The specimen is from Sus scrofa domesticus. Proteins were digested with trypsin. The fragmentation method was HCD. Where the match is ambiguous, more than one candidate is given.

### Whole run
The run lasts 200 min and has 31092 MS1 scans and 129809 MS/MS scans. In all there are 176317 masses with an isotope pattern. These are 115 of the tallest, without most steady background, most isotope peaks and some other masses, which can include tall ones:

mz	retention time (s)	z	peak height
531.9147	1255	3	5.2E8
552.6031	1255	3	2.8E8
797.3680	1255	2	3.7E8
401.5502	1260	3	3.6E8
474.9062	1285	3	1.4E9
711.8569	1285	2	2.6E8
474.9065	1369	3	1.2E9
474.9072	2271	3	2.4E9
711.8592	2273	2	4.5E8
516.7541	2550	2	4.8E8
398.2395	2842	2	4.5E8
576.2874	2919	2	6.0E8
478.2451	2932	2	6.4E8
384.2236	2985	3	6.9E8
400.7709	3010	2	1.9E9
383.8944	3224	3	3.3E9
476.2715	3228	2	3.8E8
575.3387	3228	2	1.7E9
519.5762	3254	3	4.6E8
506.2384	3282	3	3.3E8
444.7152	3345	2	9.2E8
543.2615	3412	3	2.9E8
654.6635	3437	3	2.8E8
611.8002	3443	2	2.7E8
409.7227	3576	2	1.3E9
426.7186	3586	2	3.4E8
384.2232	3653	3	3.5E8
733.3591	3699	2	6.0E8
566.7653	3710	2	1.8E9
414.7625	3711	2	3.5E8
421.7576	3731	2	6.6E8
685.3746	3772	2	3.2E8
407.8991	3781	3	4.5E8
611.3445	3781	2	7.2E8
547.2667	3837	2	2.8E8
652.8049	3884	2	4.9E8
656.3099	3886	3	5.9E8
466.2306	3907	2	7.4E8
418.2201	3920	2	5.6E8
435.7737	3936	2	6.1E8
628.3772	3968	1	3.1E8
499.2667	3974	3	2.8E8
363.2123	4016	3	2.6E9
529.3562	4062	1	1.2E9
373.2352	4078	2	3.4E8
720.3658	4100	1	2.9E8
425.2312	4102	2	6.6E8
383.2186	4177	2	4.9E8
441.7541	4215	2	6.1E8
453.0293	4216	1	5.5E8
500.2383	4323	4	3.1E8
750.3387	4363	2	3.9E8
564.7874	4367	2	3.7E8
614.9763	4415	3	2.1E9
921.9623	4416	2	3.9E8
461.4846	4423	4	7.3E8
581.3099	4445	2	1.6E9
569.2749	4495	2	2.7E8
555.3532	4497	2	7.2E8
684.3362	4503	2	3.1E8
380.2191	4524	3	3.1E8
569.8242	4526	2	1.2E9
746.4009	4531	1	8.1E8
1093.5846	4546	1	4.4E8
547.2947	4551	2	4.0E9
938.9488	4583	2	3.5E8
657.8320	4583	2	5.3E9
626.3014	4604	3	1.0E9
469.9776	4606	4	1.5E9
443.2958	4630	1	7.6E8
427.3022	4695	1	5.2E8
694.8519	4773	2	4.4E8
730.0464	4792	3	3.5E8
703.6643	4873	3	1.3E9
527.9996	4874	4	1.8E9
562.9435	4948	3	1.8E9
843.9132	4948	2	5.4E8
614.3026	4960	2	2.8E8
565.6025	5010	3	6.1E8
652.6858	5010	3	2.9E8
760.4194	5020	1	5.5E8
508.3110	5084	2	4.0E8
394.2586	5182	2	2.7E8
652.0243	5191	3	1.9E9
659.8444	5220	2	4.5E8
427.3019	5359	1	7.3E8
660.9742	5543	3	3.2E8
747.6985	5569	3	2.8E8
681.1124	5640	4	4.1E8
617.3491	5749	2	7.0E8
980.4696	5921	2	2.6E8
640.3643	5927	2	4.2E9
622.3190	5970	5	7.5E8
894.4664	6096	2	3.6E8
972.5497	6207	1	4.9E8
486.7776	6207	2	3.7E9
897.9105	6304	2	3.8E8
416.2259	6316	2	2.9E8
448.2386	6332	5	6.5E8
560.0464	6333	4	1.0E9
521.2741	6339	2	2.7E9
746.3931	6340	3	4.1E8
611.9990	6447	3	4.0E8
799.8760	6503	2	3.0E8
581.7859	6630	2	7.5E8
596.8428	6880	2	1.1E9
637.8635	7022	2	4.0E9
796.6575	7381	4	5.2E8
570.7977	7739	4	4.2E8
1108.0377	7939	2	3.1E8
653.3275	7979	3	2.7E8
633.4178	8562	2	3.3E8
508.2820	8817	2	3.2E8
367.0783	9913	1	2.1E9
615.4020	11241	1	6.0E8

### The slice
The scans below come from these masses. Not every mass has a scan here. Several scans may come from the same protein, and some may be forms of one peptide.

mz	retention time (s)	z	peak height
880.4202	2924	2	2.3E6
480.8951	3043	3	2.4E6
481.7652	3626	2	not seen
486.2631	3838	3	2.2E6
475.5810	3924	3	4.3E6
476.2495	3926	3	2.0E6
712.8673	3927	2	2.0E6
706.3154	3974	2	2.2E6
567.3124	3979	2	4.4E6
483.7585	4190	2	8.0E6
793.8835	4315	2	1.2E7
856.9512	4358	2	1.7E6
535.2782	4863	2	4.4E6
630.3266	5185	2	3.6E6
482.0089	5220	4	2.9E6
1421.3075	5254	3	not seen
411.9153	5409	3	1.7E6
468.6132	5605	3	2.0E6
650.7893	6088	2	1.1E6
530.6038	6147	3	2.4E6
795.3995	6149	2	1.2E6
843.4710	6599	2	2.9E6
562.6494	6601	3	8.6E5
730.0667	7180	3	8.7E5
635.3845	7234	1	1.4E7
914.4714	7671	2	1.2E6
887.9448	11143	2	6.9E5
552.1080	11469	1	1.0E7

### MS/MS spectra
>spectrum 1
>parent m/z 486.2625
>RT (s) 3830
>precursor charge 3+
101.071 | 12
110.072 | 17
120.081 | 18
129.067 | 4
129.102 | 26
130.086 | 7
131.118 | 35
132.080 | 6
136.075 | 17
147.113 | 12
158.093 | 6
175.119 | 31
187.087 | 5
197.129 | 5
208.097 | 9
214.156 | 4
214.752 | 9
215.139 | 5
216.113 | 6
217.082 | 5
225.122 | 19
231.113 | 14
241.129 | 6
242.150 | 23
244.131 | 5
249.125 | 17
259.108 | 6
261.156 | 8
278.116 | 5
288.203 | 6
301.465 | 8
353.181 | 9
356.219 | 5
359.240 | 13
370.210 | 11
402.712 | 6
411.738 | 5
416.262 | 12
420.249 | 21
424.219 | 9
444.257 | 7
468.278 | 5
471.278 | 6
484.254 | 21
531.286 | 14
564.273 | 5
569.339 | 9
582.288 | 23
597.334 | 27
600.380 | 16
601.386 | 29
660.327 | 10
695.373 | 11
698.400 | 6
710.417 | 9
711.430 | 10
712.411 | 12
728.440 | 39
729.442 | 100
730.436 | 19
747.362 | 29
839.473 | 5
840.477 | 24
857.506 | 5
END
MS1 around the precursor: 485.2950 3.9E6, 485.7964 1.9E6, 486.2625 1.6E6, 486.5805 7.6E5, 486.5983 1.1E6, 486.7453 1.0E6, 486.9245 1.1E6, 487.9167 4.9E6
Interpretation: TRPELISEDIQR
Estimated probability: 99%
Labelled peaks: y1 175.119, y6 747.362, b5 597.334, b4 484.254, y4 531.286, imm Q 101.071, y3 416.262, y5 660.327, b6 710.417, a5 569.339, b2-NH3 241.129, y1-NH3 158.093

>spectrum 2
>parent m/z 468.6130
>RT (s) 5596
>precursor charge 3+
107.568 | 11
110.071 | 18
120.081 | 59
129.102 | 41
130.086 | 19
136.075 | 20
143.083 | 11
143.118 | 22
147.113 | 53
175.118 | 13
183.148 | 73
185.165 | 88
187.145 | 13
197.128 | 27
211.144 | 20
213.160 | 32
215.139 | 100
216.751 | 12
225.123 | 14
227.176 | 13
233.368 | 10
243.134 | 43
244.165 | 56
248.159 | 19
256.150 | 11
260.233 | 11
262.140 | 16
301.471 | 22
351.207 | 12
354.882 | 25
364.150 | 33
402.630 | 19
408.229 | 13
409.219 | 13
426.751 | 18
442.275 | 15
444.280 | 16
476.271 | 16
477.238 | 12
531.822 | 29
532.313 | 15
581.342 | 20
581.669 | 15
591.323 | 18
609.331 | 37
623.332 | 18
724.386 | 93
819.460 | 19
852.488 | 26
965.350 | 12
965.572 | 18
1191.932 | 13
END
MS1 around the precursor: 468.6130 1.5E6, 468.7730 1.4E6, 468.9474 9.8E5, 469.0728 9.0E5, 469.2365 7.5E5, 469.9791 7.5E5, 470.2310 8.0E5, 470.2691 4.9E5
Interpretation: ELVPLGTLHSLPK
Estimated probability: 99%
Labelled peaks: a2 215.139, y2 244.165, y1 147.113, b2 243.134, y1-H2O 129.102, y10(2+) 531.822, y8 852.488, y10(3+) 354.882, y5 581.342, y1-NH3 130.086, y9 965.572, imm H 110.071, y8(2+) 426.751, y4 444.280, b2-H2O 225.123, int. GTLH 409.219

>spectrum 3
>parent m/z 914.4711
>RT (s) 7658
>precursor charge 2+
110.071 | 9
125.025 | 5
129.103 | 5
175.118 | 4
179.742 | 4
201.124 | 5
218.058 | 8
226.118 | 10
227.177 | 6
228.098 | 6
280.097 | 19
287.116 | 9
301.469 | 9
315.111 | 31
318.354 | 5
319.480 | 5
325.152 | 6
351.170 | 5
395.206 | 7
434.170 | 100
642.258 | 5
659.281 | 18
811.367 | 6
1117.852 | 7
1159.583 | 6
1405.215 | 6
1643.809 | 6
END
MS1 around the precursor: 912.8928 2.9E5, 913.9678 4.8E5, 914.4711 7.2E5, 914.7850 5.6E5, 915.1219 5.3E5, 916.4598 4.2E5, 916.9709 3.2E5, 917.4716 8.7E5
Interpretation: LLLSQLGENTVPQPGC[Carbamidomethyl]T via the M+1 peak
Estimated probability: 90%
Labelled peaks: y4 434.170, int. PGC[Carbamidomethyl] 315.111, y2 280.097, y6 659.281, int. PQ 226.118, int. GC[Carbamidomethyl] 218.058, b2 227.177, int. LS 201.124, y6-NH3 642.258

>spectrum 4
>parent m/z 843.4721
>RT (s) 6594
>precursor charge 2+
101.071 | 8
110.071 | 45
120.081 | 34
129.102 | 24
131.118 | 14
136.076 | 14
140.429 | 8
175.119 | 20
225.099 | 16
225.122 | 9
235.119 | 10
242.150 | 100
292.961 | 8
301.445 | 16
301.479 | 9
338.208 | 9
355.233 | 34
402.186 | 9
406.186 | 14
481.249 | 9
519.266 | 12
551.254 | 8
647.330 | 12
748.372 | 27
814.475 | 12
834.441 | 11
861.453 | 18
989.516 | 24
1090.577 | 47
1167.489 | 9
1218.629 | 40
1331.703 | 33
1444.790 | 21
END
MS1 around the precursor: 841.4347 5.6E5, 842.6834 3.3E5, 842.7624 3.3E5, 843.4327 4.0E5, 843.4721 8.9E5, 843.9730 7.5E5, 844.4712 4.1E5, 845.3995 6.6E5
Interpretation: LQILQTQLTQIC[Carbamidomethyl]AR
Estimated probability: 99%
Labelled peaks: b2 242.150, y9 1090.577, y10 1218.629, b3 355.233, y11 1331.703, y6 748.372, y8 989.516, y12 1444.790, y1 175.119, y7 861.453, y3 406.186, y4 519.266, y5 647.330, b2-NH3 225.122, b3-NH3 338.208, imm Q 101.071

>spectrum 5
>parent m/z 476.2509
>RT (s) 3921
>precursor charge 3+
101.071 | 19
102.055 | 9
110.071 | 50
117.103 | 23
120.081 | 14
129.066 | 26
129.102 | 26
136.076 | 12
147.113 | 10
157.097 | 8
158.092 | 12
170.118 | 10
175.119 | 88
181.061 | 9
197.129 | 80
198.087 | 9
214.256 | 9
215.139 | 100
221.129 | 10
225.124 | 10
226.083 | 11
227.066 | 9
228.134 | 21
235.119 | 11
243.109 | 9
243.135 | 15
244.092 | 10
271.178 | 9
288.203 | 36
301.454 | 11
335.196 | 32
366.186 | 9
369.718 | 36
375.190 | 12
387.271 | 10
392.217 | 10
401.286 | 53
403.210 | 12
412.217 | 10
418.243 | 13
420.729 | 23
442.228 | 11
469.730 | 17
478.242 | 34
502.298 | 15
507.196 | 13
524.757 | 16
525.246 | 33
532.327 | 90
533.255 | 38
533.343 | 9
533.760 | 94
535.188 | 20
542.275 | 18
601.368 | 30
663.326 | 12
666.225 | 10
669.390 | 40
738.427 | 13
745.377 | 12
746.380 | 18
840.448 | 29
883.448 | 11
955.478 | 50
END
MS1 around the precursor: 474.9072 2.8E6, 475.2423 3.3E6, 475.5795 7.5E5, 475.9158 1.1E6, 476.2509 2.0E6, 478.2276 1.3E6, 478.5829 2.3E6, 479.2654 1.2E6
Interpretation: EIVQDGNHMIIR via the M+2 peak
Estimated probability: 99%
Labelled peaks: a2 215.139, y9-NH3(2+) 533.760, y4 532.327, y1 175.119, y3 401.286, imm H 110.071, y8 955.478, y5 669.390, y2 288.203, y8(2+) 478.242, y5(2+) 335.196, y7 840.448, y7(2+) 420.729, int. VQ 228.134, imm Q 101.071, y9(2+) 542.275, y8-NH3(2+) 469.730, b2 243.135, y1-NH3 158.092, b2-H2O 225.124, y7-NH3(2+) 412.217, y6(2+) 392.217, int. QD 244.092, y2-NH3 271.178, a1 102.055

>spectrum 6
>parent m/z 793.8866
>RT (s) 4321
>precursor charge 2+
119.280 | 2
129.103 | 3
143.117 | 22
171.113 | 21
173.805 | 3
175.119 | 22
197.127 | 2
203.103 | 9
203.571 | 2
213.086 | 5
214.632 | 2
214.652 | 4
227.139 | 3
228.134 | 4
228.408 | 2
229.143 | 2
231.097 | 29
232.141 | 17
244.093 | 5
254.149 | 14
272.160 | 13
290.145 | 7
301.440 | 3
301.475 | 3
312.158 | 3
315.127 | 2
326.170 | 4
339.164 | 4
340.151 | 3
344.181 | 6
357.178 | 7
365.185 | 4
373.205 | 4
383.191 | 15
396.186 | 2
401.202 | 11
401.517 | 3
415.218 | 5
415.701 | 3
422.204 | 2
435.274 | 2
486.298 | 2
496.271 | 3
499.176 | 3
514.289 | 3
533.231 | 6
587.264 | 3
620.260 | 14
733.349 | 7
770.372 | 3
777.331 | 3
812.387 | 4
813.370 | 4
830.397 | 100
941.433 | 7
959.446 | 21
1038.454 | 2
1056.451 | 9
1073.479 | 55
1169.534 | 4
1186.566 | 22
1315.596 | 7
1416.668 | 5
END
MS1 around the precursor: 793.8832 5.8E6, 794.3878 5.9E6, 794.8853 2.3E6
Interpretation: AVTELNEPLSNEDR
Estimated probability: 99%
Labelled peaks: y7 830.397, y9 1073.479, int. TE 231.097, a2 143.117, y1 175.119, y10 1186.566, y8 959.446, b2 171.113, b4-H2O 383.191, y5 620.260, b3-H2O 254.149, b3 272.160, b4 401.202, y9-NH3 1056.451, int. TE-CO 203.103, y2 290.145, y8-H2O 941.433, int. ELN 357.178, y11 1315.596, y6 733.349, int. TEL 344.181, y4 533.231, y12 1416.668, int. TE-H2O 213.086, int. NE 244.093, int. LN 228.134, y7-NH3 813.370, y10-NH3 1169.534, a4 373.205, int. TEL-H2O 326.170, int. ELN-H2O 339.164, y7-H2O 812.387, b5-H2O 496.271, b5 514.289, y7(2+) 415.701

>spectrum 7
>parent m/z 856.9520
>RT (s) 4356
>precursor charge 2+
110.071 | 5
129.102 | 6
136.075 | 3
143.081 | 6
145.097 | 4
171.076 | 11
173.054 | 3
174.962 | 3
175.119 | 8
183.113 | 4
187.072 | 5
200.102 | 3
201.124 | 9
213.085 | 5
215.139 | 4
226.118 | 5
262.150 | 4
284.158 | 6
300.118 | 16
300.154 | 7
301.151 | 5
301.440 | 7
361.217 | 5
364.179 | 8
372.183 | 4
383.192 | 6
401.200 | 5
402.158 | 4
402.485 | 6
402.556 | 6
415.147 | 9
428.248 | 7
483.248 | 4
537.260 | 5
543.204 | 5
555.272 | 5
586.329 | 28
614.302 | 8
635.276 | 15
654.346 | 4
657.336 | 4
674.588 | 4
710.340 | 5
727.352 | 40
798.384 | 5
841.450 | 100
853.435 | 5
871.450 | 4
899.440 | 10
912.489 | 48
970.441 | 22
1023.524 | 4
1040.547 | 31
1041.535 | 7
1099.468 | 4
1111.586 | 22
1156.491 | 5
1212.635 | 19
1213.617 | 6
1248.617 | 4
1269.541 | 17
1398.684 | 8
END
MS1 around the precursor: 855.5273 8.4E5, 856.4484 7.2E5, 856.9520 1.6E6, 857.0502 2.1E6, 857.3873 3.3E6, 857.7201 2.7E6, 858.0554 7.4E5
Interpretation: VTLGETAQAPSAPQVSR via the M+1 peak
Estimated probability: 99%
Labelled peaks: y8 841.450, y9 912.489, y10 1040.547, y5 586.329, y11 1111.586, y12 1212.635, b2 201.124, y14 1398.684, y1 175.119, int. LGE 300.154, int. TLGE 401.200, b9-H2O 853.435, int. GE 187.072, int. TAQ 301.151, y3 361.217, int. PQ 226.118, y2 262.150, y10-NH3 1023.524, int. TL 215.139, b7-H2O 654.346, b9 871.450, b2-H2O 183.113, int. AQ 200.102

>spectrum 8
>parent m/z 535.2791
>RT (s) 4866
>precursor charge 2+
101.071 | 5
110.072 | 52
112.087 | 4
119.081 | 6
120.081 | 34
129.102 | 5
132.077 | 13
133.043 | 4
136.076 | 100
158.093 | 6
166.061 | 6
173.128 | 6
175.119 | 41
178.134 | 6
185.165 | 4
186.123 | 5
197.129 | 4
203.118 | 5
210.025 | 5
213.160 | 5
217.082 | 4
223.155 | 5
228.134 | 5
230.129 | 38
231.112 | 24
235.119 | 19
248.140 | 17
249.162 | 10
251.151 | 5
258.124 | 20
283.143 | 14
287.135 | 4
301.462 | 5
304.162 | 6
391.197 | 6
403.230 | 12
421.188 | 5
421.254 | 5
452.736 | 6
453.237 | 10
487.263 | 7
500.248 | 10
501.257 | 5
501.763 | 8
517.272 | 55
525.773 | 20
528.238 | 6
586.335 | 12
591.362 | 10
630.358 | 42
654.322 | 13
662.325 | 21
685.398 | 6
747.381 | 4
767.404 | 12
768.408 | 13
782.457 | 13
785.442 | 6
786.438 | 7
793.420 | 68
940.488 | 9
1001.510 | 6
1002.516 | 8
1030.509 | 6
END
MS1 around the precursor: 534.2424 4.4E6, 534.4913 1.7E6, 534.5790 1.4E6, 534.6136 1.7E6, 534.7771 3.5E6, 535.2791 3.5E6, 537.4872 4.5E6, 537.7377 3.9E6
Interpretation: QFYINVER via the M+1 peak
Estimated probability: 90%
Labelled peaks: imm Y 136.076, y6 793.420, y4 517.272, y5 630.358, y1 175.119, imm F 120.081, b2-H2O 258.124, precursor-H2O(2+) 525.773, a2 248.140, y3 403.230, y4-NH3 500.248, y7 940.488, int. YIN 391.197, y1-NH3 158.093, y2 304.162, b3-H2O 421.188, a1 101.071, int. IN 228.134, y2-NH3 287.135, b6-H2O 747.381, imm R-NH3 112.087

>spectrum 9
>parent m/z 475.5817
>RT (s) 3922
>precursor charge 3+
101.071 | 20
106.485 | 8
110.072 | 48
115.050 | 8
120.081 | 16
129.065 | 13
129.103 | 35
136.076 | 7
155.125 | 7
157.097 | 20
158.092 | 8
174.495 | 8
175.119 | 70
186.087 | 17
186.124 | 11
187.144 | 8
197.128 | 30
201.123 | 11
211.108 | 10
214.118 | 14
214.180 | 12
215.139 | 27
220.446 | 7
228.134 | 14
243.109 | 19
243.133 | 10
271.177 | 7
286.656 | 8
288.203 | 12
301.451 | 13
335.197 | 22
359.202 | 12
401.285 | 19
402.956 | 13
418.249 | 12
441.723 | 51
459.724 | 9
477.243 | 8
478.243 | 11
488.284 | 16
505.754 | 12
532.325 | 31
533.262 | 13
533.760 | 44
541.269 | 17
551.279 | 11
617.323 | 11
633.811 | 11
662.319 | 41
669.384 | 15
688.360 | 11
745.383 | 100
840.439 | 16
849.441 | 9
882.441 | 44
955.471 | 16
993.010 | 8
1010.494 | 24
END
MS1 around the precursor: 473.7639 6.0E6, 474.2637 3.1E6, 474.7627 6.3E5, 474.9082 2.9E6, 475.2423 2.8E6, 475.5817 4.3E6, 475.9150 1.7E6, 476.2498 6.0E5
Interpretation: EIVQDGNHMIIR
Estimated probability: 99%
Labelled peaks: y1 175.119, imm H 110.072, y9-NH3(2+) 533.760, y4 532.325, a2 215.139, y5(2+) 335.197, imm Q 101.071, y3 401.285, y7 840.439, y8 955.471, y5 669.384, y9-H2O(2+) 533.262, y2 288.203, y8(2+) 478.243, b2 243.133, y1-NH3 158.092, y2-NH3 271.177
Probable co-eluting peptide: VGGQAGAHGAEALER, 3+, precursor 474.91. Ions: b2 157.097, b3 214.118, y4 488.284, b7 541.269, y5 617.323, y6 688.360, y7 745.383, y8 882.441, y10 1010.494

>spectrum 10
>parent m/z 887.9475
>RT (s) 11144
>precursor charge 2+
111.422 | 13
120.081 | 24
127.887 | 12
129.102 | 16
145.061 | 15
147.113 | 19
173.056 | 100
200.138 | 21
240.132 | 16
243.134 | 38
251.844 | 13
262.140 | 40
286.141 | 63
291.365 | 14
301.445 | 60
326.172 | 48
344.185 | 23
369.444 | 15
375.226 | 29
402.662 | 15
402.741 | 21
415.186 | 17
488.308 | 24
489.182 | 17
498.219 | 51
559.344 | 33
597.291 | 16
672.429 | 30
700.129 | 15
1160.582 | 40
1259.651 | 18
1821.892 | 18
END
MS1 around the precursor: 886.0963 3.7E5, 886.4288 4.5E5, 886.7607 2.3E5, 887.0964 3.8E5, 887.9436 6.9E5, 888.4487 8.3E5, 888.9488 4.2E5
Interpretation: [Carbamyl]-ELETVC[Carbamidomethyl]NDVLALLDK
Estimated probability: 90%
Labelled peaks: b1 173.056, b2 286.141, b4-H2O 498.219, int. LET-H2O 326.172, y2 262.140, y10 1160.582, int. LE 243.134, y5 559.344, y6 672.429, y3 375.226, y4 488.308, int. LET 344.185, y1 147.113, y11 1259.651, b3 415.186, b5-H2O 597.291, y1-H2O 129.102, a1 145.061

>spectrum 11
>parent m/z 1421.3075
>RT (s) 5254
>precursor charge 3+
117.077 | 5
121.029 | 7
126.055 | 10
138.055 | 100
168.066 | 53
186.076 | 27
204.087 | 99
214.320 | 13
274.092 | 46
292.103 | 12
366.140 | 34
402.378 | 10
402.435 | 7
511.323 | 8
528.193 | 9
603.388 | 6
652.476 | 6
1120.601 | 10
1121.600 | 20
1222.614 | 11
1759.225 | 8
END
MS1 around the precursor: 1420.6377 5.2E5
Interpretation: unknown

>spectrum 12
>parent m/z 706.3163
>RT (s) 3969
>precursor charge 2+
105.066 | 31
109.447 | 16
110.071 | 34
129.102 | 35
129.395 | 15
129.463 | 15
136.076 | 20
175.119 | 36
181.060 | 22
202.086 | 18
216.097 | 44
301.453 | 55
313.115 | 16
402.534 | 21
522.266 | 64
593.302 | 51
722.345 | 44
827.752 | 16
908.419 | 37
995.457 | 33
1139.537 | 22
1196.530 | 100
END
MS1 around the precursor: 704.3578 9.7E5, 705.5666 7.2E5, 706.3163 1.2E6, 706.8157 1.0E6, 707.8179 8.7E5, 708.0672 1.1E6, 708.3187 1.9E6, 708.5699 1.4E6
Interpretation: SQGGSSWEAPYSR
Estimated probability: 99%
Labelled peaks: y11 1196.530, y4 522.266, y5 593.302, y6 722.345, b2 216.097, y7 908.419, y1 175.119, y8 995.457, imm Y 136.076, b4-NH3 313.115

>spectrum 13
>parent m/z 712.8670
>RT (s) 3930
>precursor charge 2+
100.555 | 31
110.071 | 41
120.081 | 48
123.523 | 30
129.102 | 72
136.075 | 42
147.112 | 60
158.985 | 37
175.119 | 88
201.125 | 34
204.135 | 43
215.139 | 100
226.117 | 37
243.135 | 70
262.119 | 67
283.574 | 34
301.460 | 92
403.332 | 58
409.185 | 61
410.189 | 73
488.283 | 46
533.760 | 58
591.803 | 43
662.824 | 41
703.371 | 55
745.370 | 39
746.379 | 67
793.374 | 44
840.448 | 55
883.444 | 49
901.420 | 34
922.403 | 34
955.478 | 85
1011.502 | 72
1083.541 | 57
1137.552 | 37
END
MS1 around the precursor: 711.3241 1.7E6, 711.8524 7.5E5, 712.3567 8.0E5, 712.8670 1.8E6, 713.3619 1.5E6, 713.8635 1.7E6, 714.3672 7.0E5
The same neutral mass as scan 9, at another charge and at about the same time. The peaks in common include that scan's b2, y1, y7 and y8.
Interpretation: EIVQDGNHMIIR
Estimated probability: 99%
Labelled peaks: a2 215.139, y1 175.119, y8 955.478, b2 243.135, y9-NH3(2+) 533.760, y9 1083.541, y7 840.448, y10(2+) 591.803, imm H 110.071, b10 1137.552

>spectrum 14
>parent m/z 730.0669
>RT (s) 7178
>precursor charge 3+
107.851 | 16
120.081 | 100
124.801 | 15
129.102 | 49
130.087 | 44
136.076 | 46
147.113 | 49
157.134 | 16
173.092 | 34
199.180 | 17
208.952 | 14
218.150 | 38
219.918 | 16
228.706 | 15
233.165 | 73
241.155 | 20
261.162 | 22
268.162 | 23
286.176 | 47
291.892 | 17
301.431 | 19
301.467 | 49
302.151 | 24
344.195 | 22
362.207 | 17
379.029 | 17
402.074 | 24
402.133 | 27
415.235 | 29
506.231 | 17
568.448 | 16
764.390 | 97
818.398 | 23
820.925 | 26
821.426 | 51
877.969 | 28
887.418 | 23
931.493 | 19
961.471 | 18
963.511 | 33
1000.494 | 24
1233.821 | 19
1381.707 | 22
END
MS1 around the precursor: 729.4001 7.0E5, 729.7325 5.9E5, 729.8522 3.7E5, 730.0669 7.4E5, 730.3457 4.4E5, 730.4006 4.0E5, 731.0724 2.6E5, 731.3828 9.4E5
Interpretation: IFTALLPFC[Carbamidomethyl]RPGPEGQLAAK via the M+2 peak
Estimated probability: 90%
Labelled peaks: imm F 120.081, y14(2+) 764.390, a2 233.165, y15(2+) isotope 821.426, y1-H2O 129.102, y1 147.113, int. TAL 286.176, y1-NH3 130.087, y2 218.150, int. TA 173.092, y18(2+) 963.511, b4-H2O 415.235, y15(2+) 820.925, b3-H2O 344.195, b2 261.162, b3 362.207

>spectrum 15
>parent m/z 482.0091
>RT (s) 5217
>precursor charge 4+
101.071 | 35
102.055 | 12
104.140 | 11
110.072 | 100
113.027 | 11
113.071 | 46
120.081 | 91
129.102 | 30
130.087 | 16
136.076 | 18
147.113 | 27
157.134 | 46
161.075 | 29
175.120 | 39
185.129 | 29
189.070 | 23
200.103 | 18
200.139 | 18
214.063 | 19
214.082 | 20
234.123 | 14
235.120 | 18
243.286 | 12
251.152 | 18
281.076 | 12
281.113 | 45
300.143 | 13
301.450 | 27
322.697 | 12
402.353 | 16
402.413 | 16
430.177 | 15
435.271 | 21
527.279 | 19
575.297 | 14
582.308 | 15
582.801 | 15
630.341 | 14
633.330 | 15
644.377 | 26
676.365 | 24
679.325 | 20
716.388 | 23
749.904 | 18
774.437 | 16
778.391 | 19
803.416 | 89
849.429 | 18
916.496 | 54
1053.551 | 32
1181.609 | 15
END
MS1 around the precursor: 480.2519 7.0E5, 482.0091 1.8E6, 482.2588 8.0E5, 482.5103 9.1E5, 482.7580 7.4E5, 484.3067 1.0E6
Interpretation: IAQNFGLQHLSSGHFLR
Estimated probability: 99%
Labelled peaks: imm H 110.072, imm F 120.081, y7 803.416, y8 916.496, a2 157.134, y1 175.120, imm Q 101.071, y9 1053.551, b2 185.129, y12(2+) 676.365, y6 716.388, y3 435.271, y9(2+) 527.279, int. HL 251.152, int. AQ 200.103, y13(2+) 749.904, y10-NH3(2+) 582.801, y10-H2O(2+) 582.308, y10 1181.609

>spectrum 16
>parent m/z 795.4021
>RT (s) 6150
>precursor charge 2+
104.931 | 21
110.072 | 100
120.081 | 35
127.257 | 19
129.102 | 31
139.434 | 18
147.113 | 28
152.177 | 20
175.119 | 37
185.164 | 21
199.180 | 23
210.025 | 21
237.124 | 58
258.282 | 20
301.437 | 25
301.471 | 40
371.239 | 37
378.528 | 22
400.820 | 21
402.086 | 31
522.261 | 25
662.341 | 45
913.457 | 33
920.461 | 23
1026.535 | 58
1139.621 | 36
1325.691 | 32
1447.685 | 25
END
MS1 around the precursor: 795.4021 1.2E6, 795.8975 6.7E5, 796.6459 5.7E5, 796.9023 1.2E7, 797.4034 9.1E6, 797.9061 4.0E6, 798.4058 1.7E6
Interpretation: TYGEILEEFHPVR
Estimated probability: 99%
Labelled peaks: imm H 110.072, a2 237.124, y8 1026.535, y1 175.119, y3 371.239, y9 1139.621, imm F 120.081, y7 913.457, y11 1325.691

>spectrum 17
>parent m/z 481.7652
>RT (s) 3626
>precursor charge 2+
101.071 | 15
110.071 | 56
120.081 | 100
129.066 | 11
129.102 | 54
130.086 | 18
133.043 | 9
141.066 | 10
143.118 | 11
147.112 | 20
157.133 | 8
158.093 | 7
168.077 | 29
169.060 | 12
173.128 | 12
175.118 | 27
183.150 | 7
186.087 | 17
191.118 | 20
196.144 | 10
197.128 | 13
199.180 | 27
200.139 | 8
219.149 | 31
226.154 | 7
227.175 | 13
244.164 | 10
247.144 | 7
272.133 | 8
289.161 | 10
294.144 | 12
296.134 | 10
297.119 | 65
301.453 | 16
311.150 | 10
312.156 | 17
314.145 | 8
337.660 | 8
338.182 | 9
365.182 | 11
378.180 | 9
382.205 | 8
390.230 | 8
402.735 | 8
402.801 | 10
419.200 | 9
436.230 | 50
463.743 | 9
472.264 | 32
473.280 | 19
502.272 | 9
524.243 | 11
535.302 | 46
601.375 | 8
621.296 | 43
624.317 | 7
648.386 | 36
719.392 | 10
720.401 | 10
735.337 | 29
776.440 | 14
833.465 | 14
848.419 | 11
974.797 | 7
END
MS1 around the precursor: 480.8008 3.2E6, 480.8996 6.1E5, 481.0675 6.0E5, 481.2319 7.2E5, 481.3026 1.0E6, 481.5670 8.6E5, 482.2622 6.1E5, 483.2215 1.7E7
Interpretation: QGQLVFNR via the M+1 peak
Estimated probability: 99%
Labelled peaks: imm F 120.081, b3-NH3 297.119, y3 436.230, y4 535.302, y5 648.386, precursor-H2O(2+) 472.264, int. VF-CO 219.149, b2-H2O 168.077, y1 175.118, b2 186.087, a1 101.071, y7 833.465, y6 776.440, b2-NH3 169.060, y2 289.161, b3-H2O 296.134, y3-NH3 419.200, y2-NH3 272.133, b3 314.145, a2 158.093, int. VF 247.144

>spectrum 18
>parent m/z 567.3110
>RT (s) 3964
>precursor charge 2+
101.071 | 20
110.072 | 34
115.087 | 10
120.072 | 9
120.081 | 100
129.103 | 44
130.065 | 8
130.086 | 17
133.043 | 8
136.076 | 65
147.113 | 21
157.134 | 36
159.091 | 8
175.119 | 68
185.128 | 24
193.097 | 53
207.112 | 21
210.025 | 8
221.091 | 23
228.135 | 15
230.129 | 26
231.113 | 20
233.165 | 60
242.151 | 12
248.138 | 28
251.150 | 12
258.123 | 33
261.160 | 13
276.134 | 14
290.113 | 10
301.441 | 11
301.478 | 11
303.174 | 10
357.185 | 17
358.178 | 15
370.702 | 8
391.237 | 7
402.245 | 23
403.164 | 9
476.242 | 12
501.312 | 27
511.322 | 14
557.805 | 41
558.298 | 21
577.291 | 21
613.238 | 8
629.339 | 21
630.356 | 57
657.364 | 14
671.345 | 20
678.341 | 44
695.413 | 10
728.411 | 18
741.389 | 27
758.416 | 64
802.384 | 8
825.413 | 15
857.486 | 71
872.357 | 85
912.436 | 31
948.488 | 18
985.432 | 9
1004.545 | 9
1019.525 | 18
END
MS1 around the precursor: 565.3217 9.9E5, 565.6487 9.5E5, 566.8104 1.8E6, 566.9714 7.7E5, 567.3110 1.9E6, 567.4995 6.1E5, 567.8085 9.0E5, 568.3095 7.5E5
Interpretation: QFVQEVVQR via the M+1 peak
Estimated probability: 99%
Labelled peaks: imm F 120.081, y7 857.486, y1 175.119, y6 758.416, y5 630.356, precursor-H2O(2+) 557.805, b2-H2O 258.123, a2 248.138, y4 501.312, y6-NH3 741.389, y3 402.245, precursor-NH3(2+) 558.298, a1 101.071, b3-NH3 358.178, b2 276.134, y2 303.174, y8 1004.545, y6-H2O(2+) 370.702

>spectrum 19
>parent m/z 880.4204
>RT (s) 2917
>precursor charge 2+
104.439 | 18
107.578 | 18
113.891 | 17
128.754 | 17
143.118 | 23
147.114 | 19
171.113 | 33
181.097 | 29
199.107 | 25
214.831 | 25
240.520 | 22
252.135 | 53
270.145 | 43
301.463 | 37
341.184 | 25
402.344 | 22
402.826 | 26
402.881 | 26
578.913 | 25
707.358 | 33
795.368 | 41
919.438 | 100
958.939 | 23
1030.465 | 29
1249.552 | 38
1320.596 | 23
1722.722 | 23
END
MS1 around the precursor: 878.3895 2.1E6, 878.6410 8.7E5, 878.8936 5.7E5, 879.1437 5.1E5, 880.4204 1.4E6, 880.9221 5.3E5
Interpretation: AVPTAASDQPDSAATTEK
Estimated probability: 90%
Labelled peaks: y9 919.438, int. PTA-H2O 252.135, int. PTA 270.145, y16(2+) 795.368, y12 1249.552, y7 707.358, b2 171.113, y10-NH3 1030.465, int. PT-H2O 181.097, int. PTAA 341.184, int. PT 199.107, a2 143.118, y13 1320.596, y1 147.114

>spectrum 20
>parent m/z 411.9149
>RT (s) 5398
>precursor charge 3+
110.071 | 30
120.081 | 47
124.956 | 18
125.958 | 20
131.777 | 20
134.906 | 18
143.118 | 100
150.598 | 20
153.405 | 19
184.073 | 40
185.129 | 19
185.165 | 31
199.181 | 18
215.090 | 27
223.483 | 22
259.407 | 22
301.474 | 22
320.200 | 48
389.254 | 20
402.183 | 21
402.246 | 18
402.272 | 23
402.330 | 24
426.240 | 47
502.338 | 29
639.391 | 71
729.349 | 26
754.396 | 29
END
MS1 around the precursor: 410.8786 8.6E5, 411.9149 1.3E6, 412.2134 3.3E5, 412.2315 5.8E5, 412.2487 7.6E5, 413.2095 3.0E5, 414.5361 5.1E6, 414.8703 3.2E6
Interpretation: GLLVPDHLITR
Estimated probability: 90%
Labelled peaks: a2 143.118, y5 639.391, y5(2+) 320.200, y7(2+) 426.240, imm H 110.071, y4 502.338, y3 389.254

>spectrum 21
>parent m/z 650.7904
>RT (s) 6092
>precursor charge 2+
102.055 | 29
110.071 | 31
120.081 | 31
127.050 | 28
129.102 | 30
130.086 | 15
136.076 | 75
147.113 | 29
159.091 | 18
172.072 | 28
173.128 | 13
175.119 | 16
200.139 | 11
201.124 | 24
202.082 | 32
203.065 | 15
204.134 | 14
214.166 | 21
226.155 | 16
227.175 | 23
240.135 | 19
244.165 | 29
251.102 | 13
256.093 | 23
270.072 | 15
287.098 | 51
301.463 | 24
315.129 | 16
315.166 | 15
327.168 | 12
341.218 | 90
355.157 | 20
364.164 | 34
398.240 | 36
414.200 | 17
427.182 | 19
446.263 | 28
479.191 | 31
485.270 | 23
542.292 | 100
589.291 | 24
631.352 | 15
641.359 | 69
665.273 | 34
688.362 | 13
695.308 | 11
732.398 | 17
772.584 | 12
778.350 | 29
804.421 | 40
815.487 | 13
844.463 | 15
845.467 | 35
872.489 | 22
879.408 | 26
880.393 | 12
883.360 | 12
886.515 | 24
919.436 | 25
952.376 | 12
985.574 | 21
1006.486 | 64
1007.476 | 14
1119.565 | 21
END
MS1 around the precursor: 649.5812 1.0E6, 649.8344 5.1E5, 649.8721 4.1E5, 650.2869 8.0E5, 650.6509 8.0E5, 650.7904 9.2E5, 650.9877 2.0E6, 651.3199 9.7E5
Interpretation: GSEFTLWDC[Carbamidomethyl]GK via the M+1 peak
Estimated probability: 99%
Labelled peaks: y3 364.164, y5 665.273, imm F 120.081, y4 479.191, y1-H2O 129.102, y1 147.113, imm E 102.055, y6 778.350, b2-H2O 127.050, y7 879.408, b3-H2O 256.093, imm W 159.091, y1-NH3 130.086, y2 204.134

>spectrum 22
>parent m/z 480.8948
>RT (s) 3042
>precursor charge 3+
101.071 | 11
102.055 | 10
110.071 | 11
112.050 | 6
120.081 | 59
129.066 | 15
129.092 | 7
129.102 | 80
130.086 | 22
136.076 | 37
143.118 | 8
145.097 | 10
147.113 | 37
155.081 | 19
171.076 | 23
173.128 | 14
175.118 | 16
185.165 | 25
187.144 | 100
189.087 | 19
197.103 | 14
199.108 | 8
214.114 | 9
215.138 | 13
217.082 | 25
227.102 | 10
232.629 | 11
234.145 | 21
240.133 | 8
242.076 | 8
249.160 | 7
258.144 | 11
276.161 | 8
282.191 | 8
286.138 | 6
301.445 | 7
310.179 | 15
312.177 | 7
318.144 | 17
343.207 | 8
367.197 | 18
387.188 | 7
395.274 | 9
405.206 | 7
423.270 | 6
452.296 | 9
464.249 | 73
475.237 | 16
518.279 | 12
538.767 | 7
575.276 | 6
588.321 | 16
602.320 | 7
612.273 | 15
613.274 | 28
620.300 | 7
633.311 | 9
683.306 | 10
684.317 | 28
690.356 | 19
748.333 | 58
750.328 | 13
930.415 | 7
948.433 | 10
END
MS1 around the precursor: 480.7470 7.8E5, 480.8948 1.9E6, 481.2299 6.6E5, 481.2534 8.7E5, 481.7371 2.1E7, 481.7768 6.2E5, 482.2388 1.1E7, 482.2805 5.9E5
Interpretation: TDFKEEPEPGYK via the M+1 peak
Estimated probability: 99%
Labelled peaks: y1-H2O 129.102, y4 464.249, imm F 120.081, imm Y 136.076, y1 147.113, b2 217.082, y1-NH3 130.086, a2 189.087, y3 367.197, int. PGY 318.144, y2 310.179, b6 750.328, y4(2+) 232.629, imm E 102.055, y8 948.433, int. KEE 387.188, y8-H2O 930.415, y9(2+) 538.767, y5-H2O 575.276

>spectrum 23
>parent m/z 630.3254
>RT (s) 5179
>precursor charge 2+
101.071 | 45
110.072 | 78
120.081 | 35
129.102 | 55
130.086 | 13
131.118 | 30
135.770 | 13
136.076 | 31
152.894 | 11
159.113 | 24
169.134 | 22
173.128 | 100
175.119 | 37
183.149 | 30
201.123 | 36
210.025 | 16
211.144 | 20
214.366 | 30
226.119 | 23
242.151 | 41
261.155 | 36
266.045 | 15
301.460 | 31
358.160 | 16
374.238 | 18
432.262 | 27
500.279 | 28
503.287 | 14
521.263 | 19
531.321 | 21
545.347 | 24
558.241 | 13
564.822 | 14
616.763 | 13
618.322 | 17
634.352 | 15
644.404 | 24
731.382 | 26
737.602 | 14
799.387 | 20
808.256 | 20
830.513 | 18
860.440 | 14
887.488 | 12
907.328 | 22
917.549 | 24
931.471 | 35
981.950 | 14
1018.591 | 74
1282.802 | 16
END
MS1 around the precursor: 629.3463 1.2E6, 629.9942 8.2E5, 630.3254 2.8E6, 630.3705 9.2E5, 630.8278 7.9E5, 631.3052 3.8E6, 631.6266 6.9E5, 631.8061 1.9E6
Interpretation: SLQAELDEINK
Estimated probability: 99%
Labelled peaks: a2 173.128, y1-H2O 129.102, imm Q 101.071, b2 201.123, y2 261.155, y8 931.471, y6 731.382, y9-H2O(2+) 521.263, y3 374.238, int. ELD 358.160, y7 860.440, y4 503.287, y1-NH3 130.086
Probable co-eluting peptide: LQTSSVLVSGLR, 2+, precursor 630.37. Ions: y1 175.119, b2 242.151, y5 531.321, y6 644.404, y8 830.513, y10 1018.591

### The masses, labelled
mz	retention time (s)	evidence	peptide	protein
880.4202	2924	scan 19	AVPTAASDQPDSAATTEK	PYM1
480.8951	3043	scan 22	TDFKEEPEPGYK via the M+1 peak	QARS1
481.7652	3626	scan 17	QGQLVFNR via the M+1 peak	QARS1
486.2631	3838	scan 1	TRPELISEDIQR	ARHGEF1
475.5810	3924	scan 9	EIVQDGNHMIIR	Retinol binding protein 1 (A0A8D1KTA5)
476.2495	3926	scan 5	EIVQDGNHMIIR via the M+2 peak	Retinol binding protein 1 (A0A8D1KTA5)
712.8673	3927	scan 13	EIVQDGNHMIIR	Retinol binding protein 1 (A0A8D1KTA5)
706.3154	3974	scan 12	SQGGSSWEAPYSR	DBIRD complex subunit ZNF326 (A0A8D1U064)
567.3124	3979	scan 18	QFVQEVVQR via the M+1 peak	ARHGEF1
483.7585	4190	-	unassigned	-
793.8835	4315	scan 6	AVTELNEPLSNEDR	YWHAH
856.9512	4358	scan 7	VTLGETAQAPSAPQVSR via the M+1 peak	PYM1
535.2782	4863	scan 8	QFYINVER via the M+1 peak	-
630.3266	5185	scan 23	SLQAELDEINK	ocln
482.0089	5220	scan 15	IAQNFGLQHLSSGHFLR	AK4
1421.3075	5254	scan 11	unassigned	-
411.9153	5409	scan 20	GLLVPDHLITR	AK4
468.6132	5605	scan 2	ELVPLGTLHSLPK	ARHGEF1
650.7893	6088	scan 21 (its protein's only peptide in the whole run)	GSEFTLWDC[Carbamidomethyl]GK via the M+1 peak	MARCO (rests on one peptide)
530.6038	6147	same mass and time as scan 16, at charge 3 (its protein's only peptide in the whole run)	TYGEILEEFHPVR	NDUFC2 (rests on one peptide)
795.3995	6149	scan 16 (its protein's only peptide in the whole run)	TYGEILEEFHPVR	NDUFC2 (rests on one peptide)
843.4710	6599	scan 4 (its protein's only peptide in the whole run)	LQILQTQLTQIC[Carbamidomethyl]AR	MARCO (rests on one peptide)
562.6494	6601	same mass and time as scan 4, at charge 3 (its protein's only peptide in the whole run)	LQILQTQLTQIC[Carbamidomethyl]AR	MARCO (rests on one peptide)
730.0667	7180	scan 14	IFTALLPFC[Carbamidomethyl]RPGPEGQLAAK via the M+2 peak	ARHGEF1
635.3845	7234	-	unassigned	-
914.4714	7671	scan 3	LLLSQLGENTVPQPGC[Carbamidomethyl]T via the M+1 peak	ARHGEF1
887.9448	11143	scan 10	[Carbamyl]-ELETVC[Carbamidomethyl]NDVLALLDK	YWHAH
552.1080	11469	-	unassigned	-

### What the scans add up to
- Scans 1, 2, 3, 14 and 18: 5 peptides of Rho guanine nucleotide exchange factor 1 (ARHGEF1, A0A4X1SG16). These scans cover residues 335-355, 670-682, 1076-1095 and 1165-1181 of its 1181 residues.
- Scans 4 and 21: 2 peptides of Macrophage receptor with collagenous structure (MARCO, A0A5K1V0D2). These scans cover residues 140-153 and 418-428 of its 447 residues.
- Scans 6 and 10: 2 peptides of Tyrosine 3-monooxygenase/tryptophan 5-monooxygenase activation protein eta (YWHAH, A0A4X1V4V6). These scans cover residues 29-42 and 92-106 of its 246 residues.
- Scans 7 and 19: 2 peptides of PYM homolog 1, exon junction complex associated factor (PYM1, A0A8D0X2F7). These scans cover residues 178-212 of its 266 residues.
- Scans 15 and 20: 2 peptides of Adenylate kinase 4 (AK4, A0A8D1YMZ4). These scans cover residues 25-41 and 61-71 of its 302 residues.
- Scans 17 and 22: 2 peptides of Glutamine--tRNA ligase (QARS1, A0A8D1LML5). These scans cover residues 617-628 and 757-764 of its 775 residues.